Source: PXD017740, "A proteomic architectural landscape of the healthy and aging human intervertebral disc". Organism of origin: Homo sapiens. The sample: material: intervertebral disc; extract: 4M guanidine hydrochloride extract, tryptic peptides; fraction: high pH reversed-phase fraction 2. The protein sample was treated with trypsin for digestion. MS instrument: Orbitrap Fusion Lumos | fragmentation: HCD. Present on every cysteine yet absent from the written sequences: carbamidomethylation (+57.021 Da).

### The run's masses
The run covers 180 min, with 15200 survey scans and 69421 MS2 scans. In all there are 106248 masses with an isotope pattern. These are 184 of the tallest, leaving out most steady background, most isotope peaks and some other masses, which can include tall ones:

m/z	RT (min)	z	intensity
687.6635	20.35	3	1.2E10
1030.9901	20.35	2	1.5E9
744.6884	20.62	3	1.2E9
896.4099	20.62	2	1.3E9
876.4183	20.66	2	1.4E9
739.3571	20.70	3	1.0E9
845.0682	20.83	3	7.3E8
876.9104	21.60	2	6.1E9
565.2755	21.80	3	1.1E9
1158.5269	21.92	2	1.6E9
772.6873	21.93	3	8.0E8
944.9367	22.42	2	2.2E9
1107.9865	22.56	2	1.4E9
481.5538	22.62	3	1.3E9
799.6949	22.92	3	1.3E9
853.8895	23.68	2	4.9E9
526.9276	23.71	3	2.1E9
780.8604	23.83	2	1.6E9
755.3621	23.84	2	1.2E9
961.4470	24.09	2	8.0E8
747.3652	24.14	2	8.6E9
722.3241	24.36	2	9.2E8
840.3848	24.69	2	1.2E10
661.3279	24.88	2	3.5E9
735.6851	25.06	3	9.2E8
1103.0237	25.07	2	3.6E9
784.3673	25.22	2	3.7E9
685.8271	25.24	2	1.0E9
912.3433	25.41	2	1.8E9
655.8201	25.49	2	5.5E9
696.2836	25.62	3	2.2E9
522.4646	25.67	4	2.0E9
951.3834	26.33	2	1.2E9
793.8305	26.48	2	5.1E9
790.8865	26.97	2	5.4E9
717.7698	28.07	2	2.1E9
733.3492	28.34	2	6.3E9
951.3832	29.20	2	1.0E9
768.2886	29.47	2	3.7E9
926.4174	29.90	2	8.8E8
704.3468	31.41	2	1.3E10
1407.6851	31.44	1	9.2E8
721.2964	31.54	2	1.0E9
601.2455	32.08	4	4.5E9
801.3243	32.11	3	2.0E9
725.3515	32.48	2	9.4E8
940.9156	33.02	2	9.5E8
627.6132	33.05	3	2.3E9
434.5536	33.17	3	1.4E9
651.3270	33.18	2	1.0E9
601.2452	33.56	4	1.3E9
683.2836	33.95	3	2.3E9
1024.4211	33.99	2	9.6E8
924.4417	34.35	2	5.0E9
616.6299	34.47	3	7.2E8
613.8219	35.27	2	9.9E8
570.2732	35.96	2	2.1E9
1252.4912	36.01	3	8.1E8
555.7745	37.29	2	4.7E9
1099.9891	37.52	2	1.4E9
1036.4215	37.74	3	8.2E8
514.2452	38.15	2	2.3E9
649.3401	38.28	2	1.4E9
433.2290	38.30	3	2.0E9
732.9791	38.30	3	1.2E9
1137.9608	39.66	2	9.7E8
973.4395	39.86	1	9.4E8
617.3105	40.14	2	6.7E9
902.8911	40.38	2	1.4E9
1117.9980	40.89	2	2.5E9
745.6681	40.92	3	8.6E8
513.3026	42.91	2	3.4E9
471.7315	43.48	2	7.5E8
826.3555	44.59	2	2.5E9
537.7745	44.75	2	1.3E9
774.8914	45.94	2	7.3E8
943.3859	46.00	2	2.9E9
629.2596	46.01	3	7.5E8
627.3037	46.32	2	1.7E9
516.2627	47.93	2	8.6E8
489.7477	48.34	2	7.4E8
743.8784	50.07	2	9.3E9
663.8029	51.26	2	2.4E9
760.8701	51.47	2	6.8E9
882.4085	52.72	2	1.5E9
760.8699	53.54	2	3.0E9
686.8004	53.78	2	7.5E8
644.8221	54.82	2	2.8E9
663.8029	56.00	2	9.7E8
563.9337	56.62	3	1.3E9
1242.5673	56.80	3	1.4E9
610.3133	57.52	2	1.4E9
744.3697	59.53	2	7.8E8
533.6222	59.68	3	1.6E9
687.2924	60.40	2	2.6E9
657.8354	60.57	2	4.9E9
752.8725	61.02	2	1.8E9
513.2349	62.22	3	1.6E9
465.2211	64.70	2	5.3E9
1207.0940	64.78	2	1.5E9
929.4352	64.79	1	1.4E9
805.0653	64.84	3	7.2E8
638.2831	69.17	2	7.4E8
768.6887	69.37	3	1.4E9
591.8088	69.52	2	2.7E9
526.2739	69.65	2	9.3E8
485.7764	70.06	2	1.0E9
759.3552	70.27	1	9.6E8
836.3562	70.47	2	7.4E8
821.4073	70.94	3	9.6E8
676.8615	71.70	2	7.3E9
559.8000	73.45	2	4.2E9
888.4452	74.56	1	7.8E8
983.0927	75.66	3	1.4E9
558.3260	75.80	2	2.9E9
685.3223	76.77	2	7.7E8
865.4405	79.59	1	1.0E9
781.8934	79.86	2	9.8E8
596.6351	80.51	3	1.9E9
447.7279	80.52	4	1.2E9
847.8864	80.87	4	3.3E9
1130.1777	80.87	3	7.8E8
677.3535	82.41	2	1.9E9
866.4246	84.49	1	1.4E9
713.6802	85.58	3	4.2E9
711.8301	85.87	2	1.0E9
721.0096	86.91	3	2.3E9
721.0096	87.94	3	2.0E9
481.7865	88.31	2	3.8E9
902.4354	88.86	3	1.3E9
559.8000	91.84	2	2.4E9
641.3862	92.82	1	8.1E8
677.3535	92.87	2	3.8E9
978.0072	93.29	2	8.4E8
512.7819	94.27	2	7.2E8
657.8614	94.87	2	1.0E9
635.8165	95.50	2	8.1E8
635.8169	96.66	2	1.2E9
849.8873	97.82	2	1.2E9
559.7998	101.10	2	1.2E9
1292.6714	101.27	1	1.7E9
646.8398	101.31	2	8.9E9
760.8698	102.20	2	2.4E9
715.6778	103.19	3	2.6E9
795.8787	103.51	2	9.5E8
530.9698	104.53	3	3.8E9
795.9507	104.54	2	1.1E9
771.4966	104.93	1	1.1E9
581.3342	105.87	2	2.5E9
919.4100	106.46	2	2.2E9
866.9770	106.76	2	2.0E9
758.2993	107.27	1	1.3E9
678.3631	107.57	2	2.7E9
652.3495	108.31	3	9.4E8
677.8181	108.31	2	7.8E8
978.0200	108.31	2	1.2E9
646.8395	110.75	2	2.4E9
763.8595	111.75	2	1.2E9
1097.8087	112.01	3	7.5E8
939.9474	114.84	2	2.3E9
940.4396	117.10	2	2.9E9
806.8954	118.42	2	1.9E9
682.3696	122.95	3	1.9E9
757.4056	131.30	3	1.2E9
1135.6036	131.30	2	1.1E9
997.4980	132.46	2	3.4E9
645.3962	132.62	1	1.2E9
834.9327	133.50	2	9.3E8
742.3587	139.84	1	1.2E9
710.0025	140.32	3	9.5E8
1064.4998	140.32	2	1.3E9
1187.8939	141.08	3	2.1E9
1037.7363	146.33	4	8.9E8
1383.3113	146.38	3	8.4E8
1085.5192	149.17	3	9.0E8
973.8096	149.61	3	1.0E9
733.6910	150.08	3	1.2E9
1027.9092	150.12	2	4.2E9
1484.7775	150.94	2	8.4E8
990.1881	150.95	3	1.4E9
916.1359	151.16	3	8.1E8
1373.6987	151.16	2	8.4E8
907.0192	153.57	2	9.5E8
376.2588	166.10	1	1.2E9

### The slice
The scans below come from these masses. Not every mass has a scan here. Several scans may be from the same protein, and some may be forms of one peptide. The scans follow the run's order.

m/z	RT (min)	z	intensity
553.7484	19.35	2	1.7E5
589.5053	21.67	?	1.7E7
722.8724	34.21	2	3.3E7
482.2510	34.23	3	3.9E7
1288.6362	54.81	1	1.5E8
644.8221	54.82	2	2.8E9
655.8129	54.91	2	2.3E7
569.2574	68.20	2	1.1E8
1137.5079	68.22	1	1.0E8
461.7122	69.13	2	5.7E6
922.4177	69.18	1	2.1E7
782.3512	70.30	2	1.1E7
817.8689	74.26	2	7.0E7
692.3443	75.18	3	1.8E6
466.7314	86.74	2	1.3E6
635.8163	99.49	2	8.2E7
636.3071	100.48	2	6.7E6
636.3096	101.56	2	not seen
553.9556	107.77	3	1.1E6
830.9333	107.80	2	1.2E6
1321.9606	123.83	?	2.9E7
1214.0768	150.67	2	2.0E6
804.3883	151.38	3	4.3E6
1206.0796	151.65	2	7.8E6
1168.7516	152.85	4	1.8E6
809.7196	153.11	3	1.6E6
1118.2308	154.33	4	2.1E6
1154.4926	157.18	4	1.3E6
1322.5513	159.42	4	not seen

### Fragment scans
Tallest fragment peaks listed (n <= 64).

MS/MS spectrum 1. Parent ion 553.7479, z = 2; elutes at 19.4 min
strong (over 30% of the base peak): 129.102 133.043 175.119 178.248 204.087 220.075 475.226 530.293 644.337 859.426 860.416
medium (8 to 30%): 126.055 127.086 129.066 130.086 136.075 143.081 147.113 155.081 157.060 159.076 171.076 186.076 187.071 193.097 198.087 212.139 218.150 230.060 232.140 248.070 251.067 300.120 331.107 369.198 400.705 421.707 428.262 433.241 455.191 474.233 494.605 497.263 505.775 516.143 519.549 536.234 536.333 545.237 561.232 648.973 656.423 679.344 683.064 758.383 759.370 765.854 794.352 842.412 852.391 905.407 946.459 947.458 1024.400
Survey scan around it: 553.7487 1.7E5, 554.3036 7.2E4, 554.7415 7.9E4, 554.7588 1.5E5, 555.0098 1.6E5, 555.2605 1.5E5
Candidate peptides:
1. CSTNNPSQAK, probability 0.99
Source protein: Clusterin (CLU, P10909)
What each peak is: y1-H2O = 129.102; y1-NH3 = 130.086; a1 = 133.043; y1 = 147.113; y2 = 218.150; a2 = 220.075; b2-H2O = 230.060; b2 = 248.070; b3-H2O = 331.107; y8-NH3++ = 421.707; y4 = 433.241; y5 = 530.293; prec-NH3++ = 545.237; y6 = 644.337; y7 = 758.383; y8 = 859.426; y9 = 946.459

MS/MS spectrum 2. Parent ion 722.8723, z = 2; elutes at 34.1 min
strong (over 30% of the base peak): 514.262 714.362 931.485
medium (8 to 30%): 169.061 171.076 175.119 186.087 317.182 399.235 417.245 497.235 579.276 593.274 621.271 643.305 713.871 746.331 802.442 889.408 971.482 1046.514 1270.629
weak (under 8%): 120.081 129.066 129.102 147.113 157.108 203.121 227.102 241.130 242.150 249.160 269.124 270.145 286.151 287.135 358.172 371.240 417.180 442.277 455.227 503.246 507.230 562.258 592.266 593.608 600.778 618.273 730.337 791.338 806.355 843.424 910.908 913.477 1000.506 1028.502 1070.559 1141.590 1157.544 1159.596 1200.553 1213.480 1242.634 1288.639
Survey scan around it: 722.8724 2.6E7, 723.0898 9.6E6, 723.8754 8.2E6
Candidate peptides:
1. RELDESLQVAER, probability 0.99
Source protein: Clusterin (CLU, P10909)
What each peak is: y1-H2O = 157.108; y1 = 175.119; internal-LQ = 242.150; b2-NH3 = 269.124; b2 = 286.151; y2-NH3 = 287.135; y3-NH3 = 358.172; a3 = 371.240; b3 = 399.235; b4-NH3 = 497.235; b4 = 514.262; b5 = 643.305; prec-H2O++ = 713.871; prec-NH3++ = 714.362; b6 = 730.337; y7 = 802.442; b7 = 843.424; y8-H2O = 913.477; y8 = 931.485; b8 = 971.482; y9-H2O = 1028.502; y9 = 1046.514; b10 = 1141.590; y10 = 1159.596; a11 = 1242.634; b11 = 1270.629; y11 = 1288.639

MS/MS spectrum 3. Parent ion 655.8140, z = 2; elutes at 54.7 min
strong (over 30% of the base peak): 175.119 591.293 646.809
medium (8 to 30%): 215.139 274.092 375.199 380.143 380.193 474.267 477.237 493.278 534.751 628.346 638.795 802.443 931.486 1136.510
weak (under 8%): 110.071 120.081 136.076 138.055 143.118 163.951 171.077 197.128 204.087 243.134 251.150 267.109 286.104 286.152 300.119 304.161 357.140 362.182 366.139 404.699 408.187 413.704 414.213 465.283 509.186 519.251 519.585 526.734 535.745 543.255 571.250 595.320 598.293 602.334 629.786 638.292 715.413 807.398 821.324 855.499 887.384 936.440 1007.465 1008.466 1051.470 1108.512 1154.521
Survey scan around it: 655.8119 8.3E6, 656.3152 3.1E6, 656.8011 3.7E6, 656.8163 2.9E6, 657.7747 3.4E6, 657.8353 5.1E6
Relative to scan 2, this peptide measures about 134.12 Da lighter. The peaks in common include that scan's y1, y7 and y8. Shifted by that mass: that scan's b4 to 380.143 (b3 here), b5 to 509.186 (b4 here), b10 to 1007.465 (b9 here), b11 to 1136.510 (b10 here).
Candidate peptides:
1. ELDESLQVAER with a sodium ion in place of a proton (+21.982 Da); the site is not settled, probability 0.90
Source protein: Clusterin (CLU, P10909)
What each peak is: y1 = 175.119; a2 = 215.139; b2 = 243.134; y2-H2O = 286.152; y2 = 304.161; y3 = 375.199; b3 = 380.143; y4 = 474.267; b4 = 509.186; y9++ = 534.751; y10++ = 591.293; prec-H2O++ = 646.809; y6 = 715.413; y7 = 802.443; y8 = 931.486; b9 = 1007.465; b9 iso1 = 1008.466; y9-NH3 = 1051.470; a10 = 1108.512; b10 = 1136.510

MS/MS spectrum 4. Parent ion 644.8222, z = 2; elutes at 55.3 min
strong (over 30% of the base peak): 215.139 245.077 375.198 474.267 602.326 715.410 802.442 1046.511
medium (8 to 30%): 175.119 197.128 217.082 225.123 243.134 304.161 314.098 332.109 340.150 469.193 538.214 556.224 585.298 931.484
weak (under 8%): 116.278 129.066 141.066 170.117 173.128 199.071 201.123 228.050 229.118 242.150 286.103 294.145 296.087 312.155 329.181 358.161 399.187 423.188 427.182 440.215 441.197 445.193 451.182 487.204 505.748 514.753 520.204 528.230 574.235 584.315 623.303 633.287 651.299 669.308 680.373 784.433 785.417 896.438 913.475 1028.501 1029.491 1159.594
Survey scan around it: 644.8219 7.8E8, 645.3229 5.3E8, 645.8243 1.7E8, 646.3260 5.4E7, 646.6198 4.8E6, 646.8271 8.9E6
Compared with scan 3, this peptide measures about 21.98 Da lighter. The peaks in common include that scan's b2, y1, y2, y3, y4, y6, y7 and y8. Shifted by that mass: scan 3's b3 to 358.161, b4 to 487.204.
Candidate peptides:
1. ELDESLQVAER, probability 0.99
Source protein: Clusterin (CLU, P10909)
What each peak is: internal-SL-CO = 173.128; y1 = 175.119; internal-ES-H2O = 199.071; internal-SL = 201.123; a2 = 215.139; internal-ES = 217.082; b2-H2O = 225.123; internal-LD = 229.118; internal-LQ = 242.150; b2 = 243.134; internal-DE = 245.077; y2 = 304.161; internal-DES-H2O = 314.098; internal-SLQ = 329.181; internal-DES = 332.109; b3-H2O = 340.150; b3 = 358.161; y3 = 375.198; internal-LDES = 445.193; b4-H2O = 469.193; y4 = 474.267; b4 = 487.204; y9-H2O++ = 514.753; b5-H2O = 556.224; b5 = 574.235; y5-H2O = 584.315; y5-NH3 = 585.298; y5 = 602.326; b6-H2O = 669.308; y6 = 715.410; y7-H2O = 784.433; y7-NH3 = 785.417; y7 = 802.442; b8-H2O = 896.438; y8-H2O = 913.475; y8 = 931.484; y9-H2O = 1028.501; y9-NH3 = 1029.491; y9 = 1046.511; y10 = 1159.594

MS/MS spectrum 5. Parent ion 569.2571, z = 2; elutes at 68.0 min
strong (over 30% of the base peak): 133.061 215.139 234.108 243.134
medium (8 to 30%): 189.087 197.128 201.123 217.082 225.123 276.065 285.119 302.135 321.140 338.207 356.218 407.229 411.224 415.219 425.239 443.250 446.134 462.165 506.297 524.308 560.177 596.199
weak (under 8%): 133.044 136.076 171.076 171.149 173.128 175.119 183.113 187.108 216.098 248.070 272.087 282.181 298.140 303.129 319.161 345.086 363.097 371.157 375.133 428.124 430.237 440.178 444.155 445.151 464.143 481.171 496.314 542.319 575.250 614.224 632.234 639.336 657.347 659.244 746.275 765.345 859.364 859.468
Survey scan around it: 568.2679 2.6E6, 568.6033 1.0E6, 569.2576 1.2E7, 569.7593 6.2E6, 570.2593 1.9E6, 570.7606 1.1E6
Candidate peptides:
1. EILSVDCSTN, probability 0.99
Source protein: Clusterin (CLU, P10909)
What each peak is: Imm-C(cam) = 133.044; y1 = 133.061; internal-ST-H2O = 171.076; internal-LS-CO = 173.128; internal-LS-H2O = 183.113; internal-SV = 187.108; internal-ST = 189.087; internal-LS = 201.123; a2 = 215.139; y2-H2O = 216.098; y2-NH3 = 217.082; b2-H2O = 225.123; y2 = 234.108; b2 = 243.134; internal-CS = 248.070; internal-DC = 276.065; internal-SVD = 302.135; y3-H2O = 303.129; y3 = 321.140; b3-H2O = 338.207; internal-DCS-H2O = 345.086; b3 = 356.218; internal-DCS = 363.097; internal-VDC = 375.133; internal-LSVD = 415.219; b4-H2O = 425.239; b4 = 443.250; internal-SVDC = 462.165; y4-NH3 = 464.143; y4 = 481.171; b5-H2O = 524.308; b5 = 542.319; y5 = 596.199; b6-H2O = 639.336; b6 = 657.347

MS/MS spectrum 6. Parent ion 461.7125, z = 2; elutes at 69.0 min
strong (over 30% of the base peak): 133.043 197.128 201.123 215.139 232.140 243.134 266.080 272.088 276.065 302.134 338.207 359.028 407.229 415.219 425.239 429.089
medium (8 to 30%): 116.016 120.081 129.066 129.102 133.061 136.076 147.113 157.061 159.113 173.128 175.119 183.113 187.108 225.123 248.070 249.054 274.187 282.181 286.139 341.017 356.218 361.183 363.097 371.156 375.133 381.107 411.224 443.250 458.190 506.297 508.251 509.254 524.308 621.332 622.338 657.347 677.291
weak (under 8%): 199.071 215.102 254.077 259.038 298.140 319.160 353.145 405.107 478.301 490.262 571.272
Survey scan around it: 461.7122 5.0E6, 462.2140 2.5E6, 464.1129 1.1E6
Relative to scan 5, the neutral mass is about 215.09 Da lighter. The peaks in common include that scan's b2, b3, b4 and b6. Moved by the same mass: that scan's y4 to 266.080 (y2 here), y5 to 381.107 (y3 here).
Candidate peptides:
1. EILSVDCS, probability 0.99
Source protein: Clusterin (CLU, P10909)
What each peak is: Imm-C(cam) = 133.043; a2 = 215.139; b2-H2O = 225.123; b2 = 243.134; y2-H2O = 248.070; y2 = 266.080; internal-SVD = 302.134; b3-H2O = 338.207; b3 = 356.218; y3-H2O = 363.097; internal-VDC = 375.133; y3 = 381.107; internal-LSVD = 415.219; b4-H2O = 425.239; b4 = 443.250; b5-H2O = 524.308; b6 = 657.347

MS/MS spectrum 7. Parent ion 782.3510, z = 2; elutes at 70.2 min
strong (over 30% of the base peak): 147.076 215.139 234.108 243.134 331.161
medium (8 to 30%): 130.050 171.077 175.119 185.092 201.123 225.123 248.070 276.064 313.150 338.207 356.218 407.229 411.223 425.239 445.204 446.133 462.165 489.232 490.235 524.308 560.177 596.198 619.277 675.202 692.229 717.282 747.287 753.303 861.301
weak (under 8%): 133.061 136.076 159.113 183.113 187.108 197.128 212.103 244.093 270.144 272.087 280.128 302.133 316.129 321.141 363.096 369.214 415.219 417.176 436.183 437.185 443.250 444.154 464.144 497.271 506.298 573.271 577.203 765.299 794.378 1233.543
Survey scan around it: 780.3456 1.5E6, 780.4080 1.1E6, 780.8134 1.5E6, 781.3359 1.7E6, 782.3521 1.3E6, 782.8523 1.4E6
Against scan 5, this peptide measures about 426.19 Da heavier. Recurring here: scan 5's b2, b3 and b4.
Candidate peptides:
1. EILSVDCSTNNPSQ, probability 0.99
Source protein: Clusterin (CLU, P10909)
What each peak is: y1-NH3 = 130.050; y1 = 147.076; internal-SV-CO = 159.113; internal-LS-H2O = 183.113; internal-PS = 185.092; internal-SV = 187.108; internal-LS = 201.123; internal-NP = 212.103; a2 = 215.139; b2-H2O = 225.123; y2 = 234.108; b2 = 243.134; internal-CS = 248.070; internal-DC = 276.064; internal-SVD = 302.133; y3-H2O = 313.150; y3 = 331.161; b3-H2O = 338.207; b3 = 356.218; internal-DCS = 363.096; internal-LSVD = 415.219; internal-STNN = 417.176; b4-H2O = 425.239; b4 = 443.250; y4 = 445.204; internal-SVDC = 462.165; internal-DCST = 464.144; b5-H2O = 524.308; b11 = 1233.543

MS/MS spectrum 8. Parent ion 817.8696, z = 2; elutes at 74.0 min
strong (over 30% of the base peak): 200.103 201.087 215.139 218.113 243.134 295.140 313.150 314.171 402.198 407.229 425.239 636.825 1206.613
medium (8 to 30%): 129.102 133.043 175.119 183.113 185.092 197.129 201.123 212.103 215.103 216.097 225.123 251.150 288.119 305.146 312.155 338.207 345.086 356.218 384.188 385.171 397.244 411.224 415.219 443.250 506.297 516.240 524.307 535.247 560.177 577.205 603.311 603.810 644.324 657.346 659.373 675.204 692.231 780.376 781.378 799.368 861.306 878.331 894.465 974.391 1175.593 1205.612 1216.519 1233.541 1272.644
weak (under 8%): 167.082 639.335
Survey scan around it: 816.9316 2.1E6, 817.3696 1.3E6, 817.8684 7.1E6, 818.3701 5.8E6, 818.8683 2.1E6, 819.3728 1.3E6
Against scan 7, the neutral mass is about 71.04 Da heavier. Shared peaks include that scan's b2, b3, b4 and b11. Moved by the same mass: scan 7's y1 to 218.113 (y2 here), y2 to 305.146 (y3 here), y3 to 402.198 (y4 here), y4 to 516.240 (y5 here).
Candidate peptides:
1. EILSVDCSTNNPSQA, probability 0.99
Source protein: Clusterin (CLU, P10909)
What each peak is: Imm-C(cam) = 133.043; internal-PS-H2O = 167.082; internal-LS-H2O = 183.113; internal-PS = 185.092; y2-H2O = 200.103; y2-NH3 = 201.087; internal-LS = 201.123; internal-NP = 212.103; internal-VD = 215.103; a2 = 215.139; internal-TN = 216.097; y2 = 218.113; b2-H2O = 225.123; b2 = 243.134; y3-NH3 = 288.119; internal-PSQ-H2O = 295.140; y3 = 305.146; internal-PSQ = 313.150; b3-H2O = 338.207; b3 = 356.218; y4-H2O = 384.188; y4-NH3 = 385.171; y4 = 402.198; internal-LSVD = 415.219; b4-H2O = 425.239; b4 = 443.250; y5 = 516.240; b5-H2O = 524.307; b6-H2O = 639.335; b6 = 657.346; b7-H2O = 799.368; b11-NH3 = 1216.519; b11 = 1233.541

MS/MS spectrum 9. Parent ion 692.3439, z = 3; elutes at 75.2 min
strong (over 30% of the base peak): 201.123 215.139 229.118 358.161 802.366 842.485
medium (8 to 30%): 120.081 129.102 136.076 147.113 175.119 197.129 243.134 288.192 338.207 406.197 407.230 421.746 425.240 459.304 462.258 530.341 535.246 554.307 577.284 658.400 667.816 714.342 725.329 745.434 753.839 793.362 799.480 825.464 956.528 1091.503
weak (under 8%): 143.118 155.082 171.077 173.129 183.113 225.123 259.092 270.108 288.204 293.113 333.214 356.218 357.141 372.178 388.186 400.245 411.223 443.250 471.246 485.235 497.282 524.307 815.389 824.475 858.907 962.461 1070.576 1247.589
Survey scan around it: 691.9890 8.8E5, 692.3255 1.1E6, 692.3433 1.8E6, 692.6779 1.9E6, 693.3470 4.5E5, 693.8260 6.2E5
Compared with scan 8, this peptide measures about 440.29 Da heavier. Shared peaks include scan 8's b2, b3 and b4. Moved by the same mass: scan 8's y2 to 658.400 (y5 here), y3 to 745.434 (y6 here), y4 to 842.485 (y7 here), y5 to 956.528 (y8 here).
Candidate peptides:
1. EILSVDCSTNNPSQAK[Carbamyl]LR, probability 0.90
Source protein: Clusterin (CLU, P10909)
What each peak is: y1 = 175.119; a2 = 215.139; b2-H2O = 225.123; b2 = 243.134; y2 = 288.204; b3-H2O = 338.207; b3 = 356.218; y7++ = 421.746; b4-H2O = 425.240; b4 = 443.250; y3 = 459.304; b5-H2O = 524.307; y4 = 530.341; y5 = 658.400; y6 = 745.434; y7-H2O = 824.475; y7-NH3 = 825.464; y7 = 842.485; y8 = 956.528; y9 = 1070.576

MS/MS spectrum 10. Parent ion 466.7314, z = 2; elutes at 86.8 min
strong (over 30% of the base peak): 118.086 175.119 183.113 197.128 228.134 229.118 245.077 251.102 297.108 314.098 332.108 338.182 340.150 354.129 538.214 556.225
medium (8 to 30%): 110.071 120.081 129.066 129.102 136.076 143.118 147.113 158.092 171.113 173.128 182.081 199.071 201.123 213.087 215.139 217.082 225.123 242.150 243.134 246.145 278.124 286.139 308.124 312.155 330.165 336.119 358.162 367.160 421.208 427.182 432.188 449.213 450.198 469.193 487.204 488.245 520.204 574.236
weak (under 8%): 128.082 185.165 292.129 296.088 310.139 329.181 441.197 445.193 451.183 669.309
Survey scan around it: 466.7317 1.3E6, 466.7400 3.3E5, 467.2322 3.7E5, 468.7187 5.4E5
Against scan 4, this peptide measures about 356.18 Da lighter. Recurring here: scan 4's b2, b3, b4 and b5. Shifted by that mass: that scan's y4 to 118.086 (y1 here), y5 to 246.145 (y2 here).
Candidate peptides:
1. ELDESLQV, probability 0.99
Source protein: Clusterin (CLU, P10909)
What each peak is: y1 = 118.086; a2 = 215.139; b2-H2O = 225.123; y2-H2O = 228.134; y2-NH3 = 229.118; b2 = 243.134; y2 = 246.145; internal-DES-H2O = 314.098; internal-SLQ = 329.181; a3 = 330.165; internal-DES = 332.108; b3-H2O = 340.150; b3 = 358.162; internal-LDES = 445.193; b4-H2O = 469.193; b4 = 487.204; b5-H2O = 556.225; b5 = 574.236; b6-H2O = 669.309

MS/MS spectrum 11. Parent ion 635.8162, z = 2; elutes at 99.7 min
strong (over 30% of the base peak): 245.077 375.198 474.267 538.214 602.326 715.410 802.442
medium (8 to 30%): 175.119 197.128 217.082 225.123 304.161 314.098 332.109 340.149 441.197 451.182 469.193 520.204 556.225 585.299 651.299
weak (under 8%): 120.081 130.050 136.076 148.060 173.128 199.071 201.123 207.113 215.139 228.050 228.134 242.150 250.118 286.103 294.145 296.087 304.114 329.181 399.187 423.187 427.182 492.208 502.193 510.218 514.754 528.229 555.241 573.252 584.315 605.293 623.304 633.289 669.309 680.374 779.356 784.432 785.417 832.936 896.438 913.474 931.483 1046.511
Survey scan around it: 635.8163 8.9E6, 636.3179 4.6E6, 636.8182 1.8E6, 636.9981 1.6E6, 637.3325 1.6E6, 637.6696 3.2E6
Relative to scan 4, this peptide measures about 18.01 Da lighter. The peaks in common include that scan's y2, y3, y4, y5, y6, y7, y8 and y9. Moved by the same mass: that scan's b2 to 225.123, b3 to 340.149, b4 to 469.193, b5 to 556.225.
Candidate peptides:
1. E[Dehydrated]LDESLQVAER, probability 0.80
Source protein: Clusterin (CLU, P10909), if the peptide is right
What each peak is: internal-SL-CO = 173.128; y1 = 175.119; a2 = 197.128; internal-ES-H2O = 199.071; internal-SL = 201.123; b2-H2O = 207.113; internal-ES = 217.082; b2 = 225.123; internal-QV = 228.134; internal-LQ = 242.150; internal-DE = 245.077; y2 = 304.161; internal-DES-H2O = 314.098; internal-SLQ = 329.181; internal-DES = 332.109; b3 = 340.149; y3 = 375.198; a4 = 441.197; b4-H2O = 451.182; b4 = 469.193; y4 = 474.267; y9-H2O++ = 514.754; a5 = 528.229; b5-H2O = 538.214; b5 = 556.225; y5-H2O = 584.315; y5-NH3 = 585.299; y5 = 602.326; b6-H2O = 651.299; b6 = 669.309; y6 = 715.410; b7-H2O = 779.356; y7-H2O = 784.432; y7-NH3 = 785.417; y7 = 802.442; b8 = 896.438; y8-H2O = 913.474; y8 = 931.483; y9 = 1046.511

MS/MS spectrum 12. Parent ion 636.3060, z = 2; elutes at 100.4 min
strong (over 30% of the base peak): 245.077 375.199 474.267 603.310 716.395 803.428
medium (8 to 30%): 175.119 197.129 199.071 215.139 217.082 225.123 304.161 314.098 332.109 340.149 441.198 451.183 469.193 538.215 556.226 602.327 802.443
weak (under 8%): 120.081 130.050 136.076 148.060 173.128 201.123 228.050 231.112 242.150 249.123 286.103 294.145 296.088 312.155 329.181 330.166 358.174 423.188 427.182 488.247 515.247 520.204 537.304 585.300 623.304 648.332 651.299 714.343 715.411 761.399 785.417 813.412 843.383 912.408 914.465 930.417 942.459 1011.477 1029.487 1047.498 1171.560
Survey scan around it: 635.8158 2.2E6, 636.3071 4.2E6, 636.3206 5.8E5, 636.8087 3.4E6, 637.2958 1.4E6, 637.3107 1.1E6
Candidate peptides: no reliable match

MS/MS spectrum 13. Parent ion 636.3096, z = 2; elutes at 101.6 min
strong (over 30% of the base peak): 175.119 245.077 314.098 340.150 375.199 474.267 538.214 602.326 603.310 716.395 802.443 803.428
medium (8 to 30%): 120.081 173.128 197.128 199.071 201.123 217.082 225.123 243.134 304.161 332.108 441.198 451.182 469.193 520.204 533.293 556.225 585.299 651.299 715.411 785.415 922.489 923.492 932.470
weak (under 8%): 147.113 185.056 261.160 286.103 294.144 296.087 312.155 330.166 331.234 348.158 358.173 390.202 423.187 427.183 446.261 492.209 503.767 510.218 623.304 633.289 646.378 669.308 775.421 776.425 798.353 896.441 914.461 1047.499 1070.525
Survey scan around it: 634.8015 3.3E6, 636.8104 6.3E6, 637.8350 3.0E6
Candidate peptides: unidentified

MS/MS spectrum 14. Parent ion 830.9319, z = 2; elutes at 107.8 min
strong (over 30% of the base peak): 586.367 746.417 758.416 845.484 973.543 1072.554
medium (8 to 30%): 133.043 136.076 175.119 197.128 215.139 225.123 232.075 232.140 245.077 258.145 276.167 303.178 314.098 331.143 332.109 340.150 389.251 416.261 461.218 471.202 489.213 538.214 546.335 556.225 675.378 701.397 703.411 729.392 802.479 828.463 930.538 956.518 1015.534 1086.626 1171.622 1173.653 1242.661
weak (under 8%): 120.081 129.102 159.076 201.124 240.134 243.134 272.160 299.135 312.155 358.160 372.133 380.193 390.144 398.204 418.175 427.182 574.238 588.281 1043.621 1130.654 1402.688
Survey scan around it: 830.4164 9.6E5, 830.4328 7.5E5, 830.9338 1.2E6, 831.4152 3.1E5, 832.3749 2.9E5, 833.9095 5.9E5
Candidate peptides:
1. ELDESLQ[Deamidated]VAERLTR isolated at M+1, probability 0.70
Source protein: Clusterin (CLU, P10909), if the peptide is right
What each peak is: y1 = 175.119; a2 = 215.139; b2-H2O = 225.123; b2 = 243.134; y2 = 276.167; internal-DES-H2O = 314.098; internal-DES = 332.109; b3-H2O = 340.150; b3 = 358.160; y3 = 389.251; b5-H2O = 556.225; b5 = 574.238; y8-NH3 = 956.518; y8 = 973.543; y9 = 1086.626; y10 = 1173.653

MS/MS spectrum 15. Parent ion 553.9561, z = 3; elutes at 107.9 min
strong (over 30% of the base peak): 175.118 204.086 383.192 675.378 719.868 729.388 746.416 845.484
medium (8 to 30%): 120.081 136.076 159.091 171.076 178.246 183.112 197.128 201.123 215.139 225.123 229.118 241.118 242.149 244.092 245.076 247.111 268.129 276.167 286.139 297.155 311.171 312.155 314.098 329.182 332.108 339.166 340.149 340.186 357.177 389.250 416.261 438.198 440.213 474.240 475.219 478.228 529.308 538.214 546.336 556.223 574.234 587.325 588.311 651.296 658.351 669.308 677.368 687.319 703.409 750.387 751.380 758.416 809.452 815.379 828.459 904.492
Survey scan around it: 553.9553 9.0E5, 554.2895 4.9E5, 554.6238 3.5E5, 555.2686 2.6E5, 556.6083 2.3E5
Against scan 4, the neutral mass is about 371.22 Da heavier. Shared peaks include scan 4's b5 and y1. Moved by the same mass: that scan's y2 to 675.378 (y5 here), y3 to 746.416 (y6 here), y4 to 845.484 (y7 here).
Candidate peptides:
1. ELDESLQVAER[Deamidated]LTR, probability 0.90
Source protein: Clusterin (CLU, P10909)
What each peak is: y1 = 175.118; a2 = 215.139; b2-H2O = 225.123; y2 = 276.167; internal-SLQ-H2O = 311.171; internal-DES-H2O = 314.098; internal-SLQ = 329.182; internal-DES = 332.108; b3-H2O = 340.149; y3 = 389.250; y4-NH3 = 529.308; y4 = 546.336; b5-H2O = 556.223; b5 = 574.234; y5-NH3 = 658.351; b6-H2O = 669.308; y5 = 675.378; b6 = 687.319; y6-NH3 = 729.388; y6 = 746.416; b7 = 815.379; y7-NH3 = 828.459; y7 = 845.484

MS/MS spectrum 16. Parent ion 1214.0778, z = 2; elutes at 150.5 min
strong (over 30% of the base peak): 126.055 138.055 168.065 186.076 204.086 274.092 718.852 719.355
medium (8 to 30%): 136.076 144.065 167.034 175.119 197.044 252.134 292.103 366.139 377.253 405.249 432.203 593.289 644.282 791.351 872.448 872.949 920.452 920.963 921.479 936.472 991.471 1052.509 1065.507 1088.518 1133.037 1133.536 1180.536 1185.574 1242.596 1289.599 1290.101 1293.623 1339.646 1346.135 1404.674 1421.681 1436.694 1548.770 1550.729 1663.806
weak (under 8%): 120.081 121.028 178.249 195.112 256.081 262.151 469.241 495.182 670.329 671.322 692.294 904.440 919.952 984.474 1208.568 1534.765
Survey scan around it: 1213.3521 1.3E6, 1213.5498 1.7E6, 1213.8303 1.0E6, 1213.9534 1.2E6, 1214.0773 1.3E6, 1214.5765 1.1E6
Candidate peptides:
1. M[Oxidation]LN[Deamidated]TSSLLEQLN[Deamidated]EQFNWVSR, probability 0.85
Source protein: Clusterin (CLU, P10909)
What each peak is: Imm-F = 120.081; y1 = 175.119; y2 = 262.151; y7 = 936.472; y8 = 1065.507; y9 = 1180.536; y10 = 1293.623; y11 = 1421.681; y12 = 1550.729; y13 = 1663.806

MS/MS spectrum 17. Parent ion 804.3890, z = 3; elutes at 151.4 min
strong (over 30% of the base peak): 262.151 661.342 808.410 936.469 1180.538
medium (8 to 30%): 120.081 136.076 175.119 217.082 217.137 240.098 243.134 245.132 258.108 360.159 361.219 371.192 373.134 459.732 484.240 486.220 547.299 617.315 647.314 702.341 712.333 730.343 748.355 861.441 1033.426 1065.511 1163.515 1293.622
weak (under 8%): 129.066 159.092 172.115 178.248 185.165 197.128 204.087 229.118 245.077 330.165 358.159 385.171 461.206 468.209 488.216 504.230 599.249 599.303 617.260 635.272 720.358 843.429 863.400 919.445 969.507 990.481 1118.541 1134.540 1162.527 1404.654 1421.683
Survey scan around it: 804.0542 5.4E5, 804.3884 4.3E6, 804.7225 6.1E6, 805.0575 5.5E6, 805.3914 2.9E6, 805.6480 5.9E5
Against scan 16, the neutral mass is about 16.00 Da lighter. Recurring here: scan 16's y1, y2, y7, y8, y9, y10 and y11.
Candidate peptides:
1. MLN[Deamidated]TSSLLEQLN[Deamidated]EQFNWVSR, probability 0.98
Source protein: Clusterin (CLU, P10909)
What each peak is: Imm-F = 120.081; Imm-W = 159.092; y1 = 175.119; internal-N[Deamidated]T = 217.082; a2 = 217.137; internal-LN[Deamidated] = 229.118; internal-EQ-H2O = 240.098; internal-LE = 243.134; internal-N[Deamidated]E = 245.077; b2 = 245.132; internal-EQ = 258.108; y2 = 262.151; internal-LN[Deamidated]T = 330.165; internal-LN[Deamidated]E = 358.159; b3 = 360.159; y3 = 361.219; internal-LEQ = 371.192; internal-N[Deamidated]EQ = 373.134; y7-H2O++ = 459.732; b4 = 461.206; internal-EQLN[Deamidated] = 486.220; y4 = 547.299; b6-H2O = 617.260; b6 = 635.272; y10++ = 647.314; y5 = 661.342; y11-H2O++ = 702.341; a7 = 720.358; b7-H2O = 730.343; b7 = 748.355; y6 = 808.410; b8-H2O = 843.429; b8 = 861.441; y7-NH3 = 919.445; y7 = 936.469; b9 = 990.481; y8 = 1065.511; b10 = 1118.541; y9-H2O = 1162.527; y9-NH3 = 1163.515; y9 = 1180.538; y10 = 1293.622; y11-NH3 = 1404.654; y11 = 1421.683

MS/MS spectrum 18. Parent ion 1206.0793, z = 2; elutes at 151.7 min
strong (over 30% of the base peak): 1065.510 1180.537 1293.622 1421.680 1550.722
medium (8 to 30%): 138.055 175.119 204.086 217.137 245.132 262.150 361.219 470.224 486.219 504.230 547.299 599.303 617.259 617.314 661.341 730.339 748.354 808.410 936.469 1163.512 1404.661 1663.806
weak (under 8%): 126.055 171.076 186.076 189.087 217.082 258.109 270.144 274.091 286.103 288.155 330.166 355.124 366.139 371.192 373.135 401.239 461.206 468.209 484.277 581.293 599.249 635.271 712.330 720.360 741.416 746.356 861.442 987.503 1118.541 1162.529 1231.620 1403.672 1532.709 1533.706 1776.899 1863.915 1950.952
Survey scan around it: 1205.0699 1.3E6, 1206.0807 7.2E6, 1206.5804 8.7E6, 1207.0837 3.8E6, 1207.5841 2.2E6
The same neutral mass as scan 17, in a different charge state and at about the same time. Recurring here: scan 17's y4, y5, y6, y7, y8, y9, y10 and y11.
Candidate peptides:
1. MLN[Deamidated]TSSLLEQLN[Deamidated]EQFNWVSR, probability 0.98
Source protein: Clusterin (CLU, P10909)
What each peak is: internal-TS-H2O = 171.076; y1 = 175.119; internal-TS = 189.087; internal-N[Deamidated]T = 217.082; a2 = 217.137; b2 = 245.132; internal-EQ = 258.109; y2 = 262.150; internal-SSL-H2O = 270.144; internal-SSL = 288.155; internal-LN[Deamidated]T = 330.166; internal-N[Deamidated]EQ-H2O = 355.124; y3 = 361.219; internal-LEQ = 371.192; internal-N[Deamidated]EQ = 373.135; internal-SSLL = 401.239; b4 = 461.206; internal-LLEQ = 484.277; internal-EQLN[Deamidated] = 486.219; y4 = 547.299; b6-H2O = 617.259; b6 = 635.271; y5 = 661.341; a7 = 720.360; b7-H2O = 730.339; b7 = 748.354; y6 = 808.410; b8 = 861.442; y7 = 936.469; y8 = 1065.510; b10 = 1118.541; y9-H2O = 1162.529; y9-NH3 = 1163.512; y9 = 1180.537; b11 = 1231.620; y10 = 1293.622; y11-H2O = 1403.672; y11-NH3 = 1404.661; y11 = 1421.680; y12-H2O = 1532.709; y12-NH3 = 1533.706; y12 = 1550.722; y13 = 1663.806; y14 = 1776.899; y15 = 1863.915; y16 = 1950.952

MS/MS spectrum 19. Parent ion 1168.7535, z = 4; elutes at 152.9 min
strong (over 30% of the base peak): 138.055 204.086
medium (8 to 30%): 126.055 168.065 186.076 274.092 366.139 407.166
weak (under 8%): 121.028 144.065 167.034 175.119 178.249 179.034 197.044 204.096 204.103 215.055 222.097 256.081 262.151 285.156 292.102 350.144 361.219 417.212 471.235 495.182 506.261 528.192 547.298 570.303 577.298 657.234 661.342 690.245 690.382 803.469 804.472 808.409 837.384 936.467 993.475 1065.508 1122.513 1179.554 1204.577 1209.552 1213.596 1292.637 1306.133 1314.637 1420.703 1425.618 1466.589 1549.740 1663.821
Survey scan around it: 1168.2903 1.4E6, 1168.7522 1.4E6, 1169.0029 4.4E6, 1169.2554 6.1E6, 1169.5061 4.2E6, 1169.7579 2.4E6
Candidate peptides: no peptide assigned

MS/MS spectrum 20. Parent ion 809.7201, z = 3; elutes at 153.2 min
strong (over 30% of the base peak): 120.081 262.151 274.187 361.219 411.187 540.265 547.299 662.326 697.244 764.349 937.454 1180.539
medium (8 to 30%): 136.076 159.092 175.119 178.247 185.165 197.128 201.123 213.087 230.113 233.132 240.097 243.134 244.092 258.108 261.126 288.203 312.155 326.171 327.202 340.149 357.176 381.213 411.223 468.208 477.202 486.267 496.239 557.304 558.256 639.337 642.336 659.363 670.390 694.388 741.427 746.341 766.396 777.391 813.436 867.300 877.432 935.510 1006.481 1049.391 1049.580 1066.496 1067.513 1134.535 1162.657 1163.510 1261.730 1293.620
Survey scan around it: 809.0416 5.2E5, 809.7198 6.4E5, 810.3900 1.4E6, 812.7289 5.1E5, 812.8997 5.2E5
The same neutral mass as scan 16, at another charge, but 3 min later. A modification may sit on another residue here, which would move the fragments between the two sites. Shared peaks include scan 16's y1, y2, y9 and y10.
Candidate peptides:
1. M[Oxidation]LN[Deamidated]TSSLLEQLNEQFN[Deamidated]WVSR, probability 0.95
Source protein: Clusterin (CLU, P10909)
What each peak is: Imm-F = 120.081; Imm-W = 159.092; y1 = 175.119; b2-CH4SO = 197.128; internal-SL = 201.123; internal-EQ-CO = 230.113; a2 = 233.132; internal-EQ-H2O = 240.097; internal-LE = 243.134; internal-NE = 244.092; internal-EQ = 258.108; b2 = 261.126; y2 = 262.151; b3-CH4SO = 312.155; internal-LNE = 357.176; y3 = 361.219; b4 = 477.202; y4 = 547.299; y5 = 662.326; b7-H2O = 746.341; b7 = 764.349; b8-CH4SO = 813.436; b8 = 877.432; y7 = 937.454; b9 = 1006.481; y8 = 1066.496; b10 = 1134.535; y9-NH3 = 1163.510; y9 = 1180.539; y10 = 1293.620

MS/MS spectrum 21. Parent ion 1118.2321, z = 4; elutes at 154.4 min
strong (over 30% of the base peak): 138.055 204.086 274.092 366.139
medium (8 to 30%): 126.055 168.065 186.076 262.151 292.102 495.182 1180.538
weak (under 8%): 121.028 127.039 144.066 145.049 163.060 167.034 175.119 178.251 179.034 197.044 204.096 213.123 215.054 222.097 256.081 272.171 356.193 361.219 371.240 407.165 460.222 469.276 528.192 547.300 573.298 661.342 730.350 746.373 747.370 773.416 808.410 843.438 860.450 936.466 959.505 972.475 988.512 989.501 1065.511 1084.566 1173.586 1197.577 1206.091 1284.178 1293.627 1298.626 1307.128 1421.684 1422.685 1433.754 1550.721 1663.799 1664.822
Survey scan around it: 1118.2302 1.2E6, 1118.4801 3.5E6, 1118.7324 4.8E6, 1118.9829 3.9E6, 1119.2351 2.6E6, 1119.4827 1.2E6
Candidate peptides: no reliable match

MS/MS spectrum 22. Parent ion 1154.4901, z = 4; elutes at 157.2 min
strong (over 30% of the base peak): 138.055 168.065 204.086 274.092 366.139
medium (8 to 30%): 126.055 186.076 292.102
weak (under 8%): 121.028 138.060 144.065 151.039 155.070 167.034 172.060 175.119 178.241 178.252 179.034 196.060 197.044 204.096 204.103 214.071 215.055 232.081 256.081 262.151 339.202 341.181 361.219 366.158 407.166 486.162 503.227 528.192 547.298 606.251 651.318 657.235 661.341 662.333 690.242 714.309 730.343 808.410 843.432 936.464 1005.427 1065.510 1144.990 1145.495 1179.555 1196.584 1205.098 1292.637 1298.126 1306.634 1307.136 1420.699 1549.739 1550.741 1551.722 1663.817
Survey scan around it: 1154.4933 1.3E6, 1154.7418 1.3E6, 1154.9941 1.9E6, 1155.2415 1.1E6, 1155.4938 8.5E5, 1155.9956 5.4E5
Candidate peptides:
1. MLN[Glycan:HexNAc4Hex5NeuAc2]TSSLLEQLNEQFNWVSR isolated at M+1, probability 0.90
Source protein: Clusterin (CLU, P10909)
What each peak is: HexNAc fragment = 138.055; HexNAc fragment = 144.065; HexNAc-2H2O = 168.065; y1 = 175.119; HexNAc-H2O = 186.076; HexNAc = 204.086; y2 = 262.151; NeuAc-H2O = 274.092; NeuAc = 292.102; y3 = 361.219; HexHexNAc = 366.139; Hex2HexNAc = 528.192; y4 = 547.298; HexHexNAcNeuAc = 657.235; y5 = 661.341; b7-NH3 = 730.343; y6 = 808.410; b8-NH3 = 843.432; y7 = 936.464; y8 = 1065.510; y9 = 1179.555; Y0++ = 1205.098; y10 = 1292.637; Y1++ = 1306.634; Y1++ iso1 = 1307.136; y11 = 1420.699; y12 = 1549.739; y12 iso1 = 1550.741

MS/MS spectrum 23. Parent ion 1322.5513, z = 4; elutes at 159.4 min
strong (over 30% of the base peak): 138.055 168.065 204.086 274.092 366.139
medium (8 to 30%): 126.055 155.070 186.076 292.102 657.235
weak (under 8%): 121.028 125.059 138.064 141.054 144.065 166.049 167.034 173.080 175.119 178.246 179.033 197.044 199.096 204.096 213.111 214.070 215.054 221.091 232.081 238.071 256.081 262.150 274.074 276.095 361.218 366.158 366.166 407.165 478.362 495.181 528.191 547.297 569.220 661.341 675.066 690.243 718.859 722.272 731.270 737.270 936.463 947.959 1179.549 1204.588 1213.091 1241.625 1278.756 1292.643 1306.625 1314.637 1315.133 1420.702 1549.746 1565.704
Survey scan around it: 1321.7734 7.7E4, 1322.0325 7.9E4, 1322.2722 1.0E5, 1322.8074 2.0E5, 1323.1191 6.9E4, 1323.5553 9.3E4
Candidate peptides:
1. M[Oxidation]LN[Glycan:HexNAc5Hex6NeuAc3]TSSLLEQLNEQFNWVSR isolated at M+1, probability 0.90
Source protein: Clusterin (CLU, P10909)
What each peak is: HexNAc fragment = 138.055; HexNAc fragment = 144.065; HexNAc-2H2O = 168.065; y1 = 175.119; HexNAc-H2O = 186.076; HexNAc = 204.086; y2 = 262.150; NeuAc-H2O = 274.092; NeuAc = 292.102; y3 = 361.218; HexHexNAc = 366.139; Hex2HexNAc = 528.191; y4 = 547.297; HexHexNAcNeuAc = 657.235; y5 = 661.341; y7 = 936.463; y9 = 1179.549; Y0++ = 1213.091; y10 = 1292.643; Y1++ = 1314.637; Y1++ iso1 = 1315.133; y11 = 1420.702; y12 = 1549.746

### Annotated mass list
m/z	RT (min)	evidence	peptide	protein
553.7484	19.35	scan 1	CSTNNPSQAK	CLU
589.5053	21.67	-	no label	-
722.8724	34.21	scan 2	RELDESLQVAER	CLU
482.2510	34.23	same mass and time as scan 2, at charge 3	RELDESLQVAER	CLU
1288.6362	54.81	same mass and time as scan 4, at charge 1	ELDESLQVAER	CLU
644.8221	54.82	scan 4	ELDESLQVAER	CLU
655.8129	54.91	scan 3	ELDESLQVAER plus a sodium ion in place of a proton (+21.982 Da), site not determined	CLU
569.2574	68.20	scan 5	EILSVDCSTN	CLU
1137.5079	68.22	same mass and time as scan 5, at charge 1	EILSVDCSTN	CLU
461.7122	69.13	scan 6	EILSVDCS	CLU
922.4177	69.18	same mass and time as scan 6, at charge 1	EILSVDCS	CLU
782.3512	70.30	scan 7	EILSVDCSTNNPSQ	CLU
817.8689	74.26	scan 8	EILSVDCSTNNPSQA	CLU
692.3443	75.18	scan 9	EILSVDCSTNNPSQAK[Carbamyl]LR	CLU
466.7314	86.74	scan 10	ELDESLQV	CLU
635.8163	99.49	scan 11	E[Dehydrated]LDESLQVAER (uncertain)	CLU, if the peptide is right
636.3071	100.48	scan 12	no label	-
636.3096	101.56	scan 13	no label	-
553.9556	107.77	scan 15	ELDESLQVAER[Deamidated]LTR	CLU
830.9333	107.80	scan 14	ELDESLQ[Deamidated]VAERLTR isolated at M+1 (uncertain)	CLU, if the peptide is right
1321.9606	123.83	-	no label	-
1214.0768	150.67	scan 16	M[Oxidation]LN[Deamidated]TSSLLEQLN[Deamidated]EQFNWVSR	CLU
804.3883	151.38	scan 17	MLN[Deamidated]TSSLLEQLN[Deamidated]EQFNWVSR	CLU
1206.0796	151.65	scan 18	MLN[Deamidated]TSSLLEQLN[Deamidated]EQFNWVSR	CLU
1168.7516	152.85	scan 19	no label	-
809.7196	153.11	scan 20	M[Oxidation]LN[Deamidated]TSSLLEQLNEQFN[Deamidated]WVSR	CLU
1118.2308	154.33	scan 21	no label	-
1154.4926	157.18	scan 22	MLN[Glycan:HexNAc4Hex5NeuAc2]TSSLLEQLNEQFNWVSR isolated at M+1	CLU
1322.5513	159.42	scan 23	M[Oxidation]LN[Glycan:HexNAc5Hex6NeuAc3]TSSLLEQLNEQFNWVSR isolated at M+1	CLU

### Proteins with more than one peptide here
- Scans 1, 2, 3, 4, 5, 6, 7, 8, 9, 10, 15, 16, 17, 18, 20, 22 and 23: 11 peptides of Clusterin (CLU, P10909). These scans cover residues 307-339 and 352-371 of its 449 residues. Scans 11 and 14 may belong here too.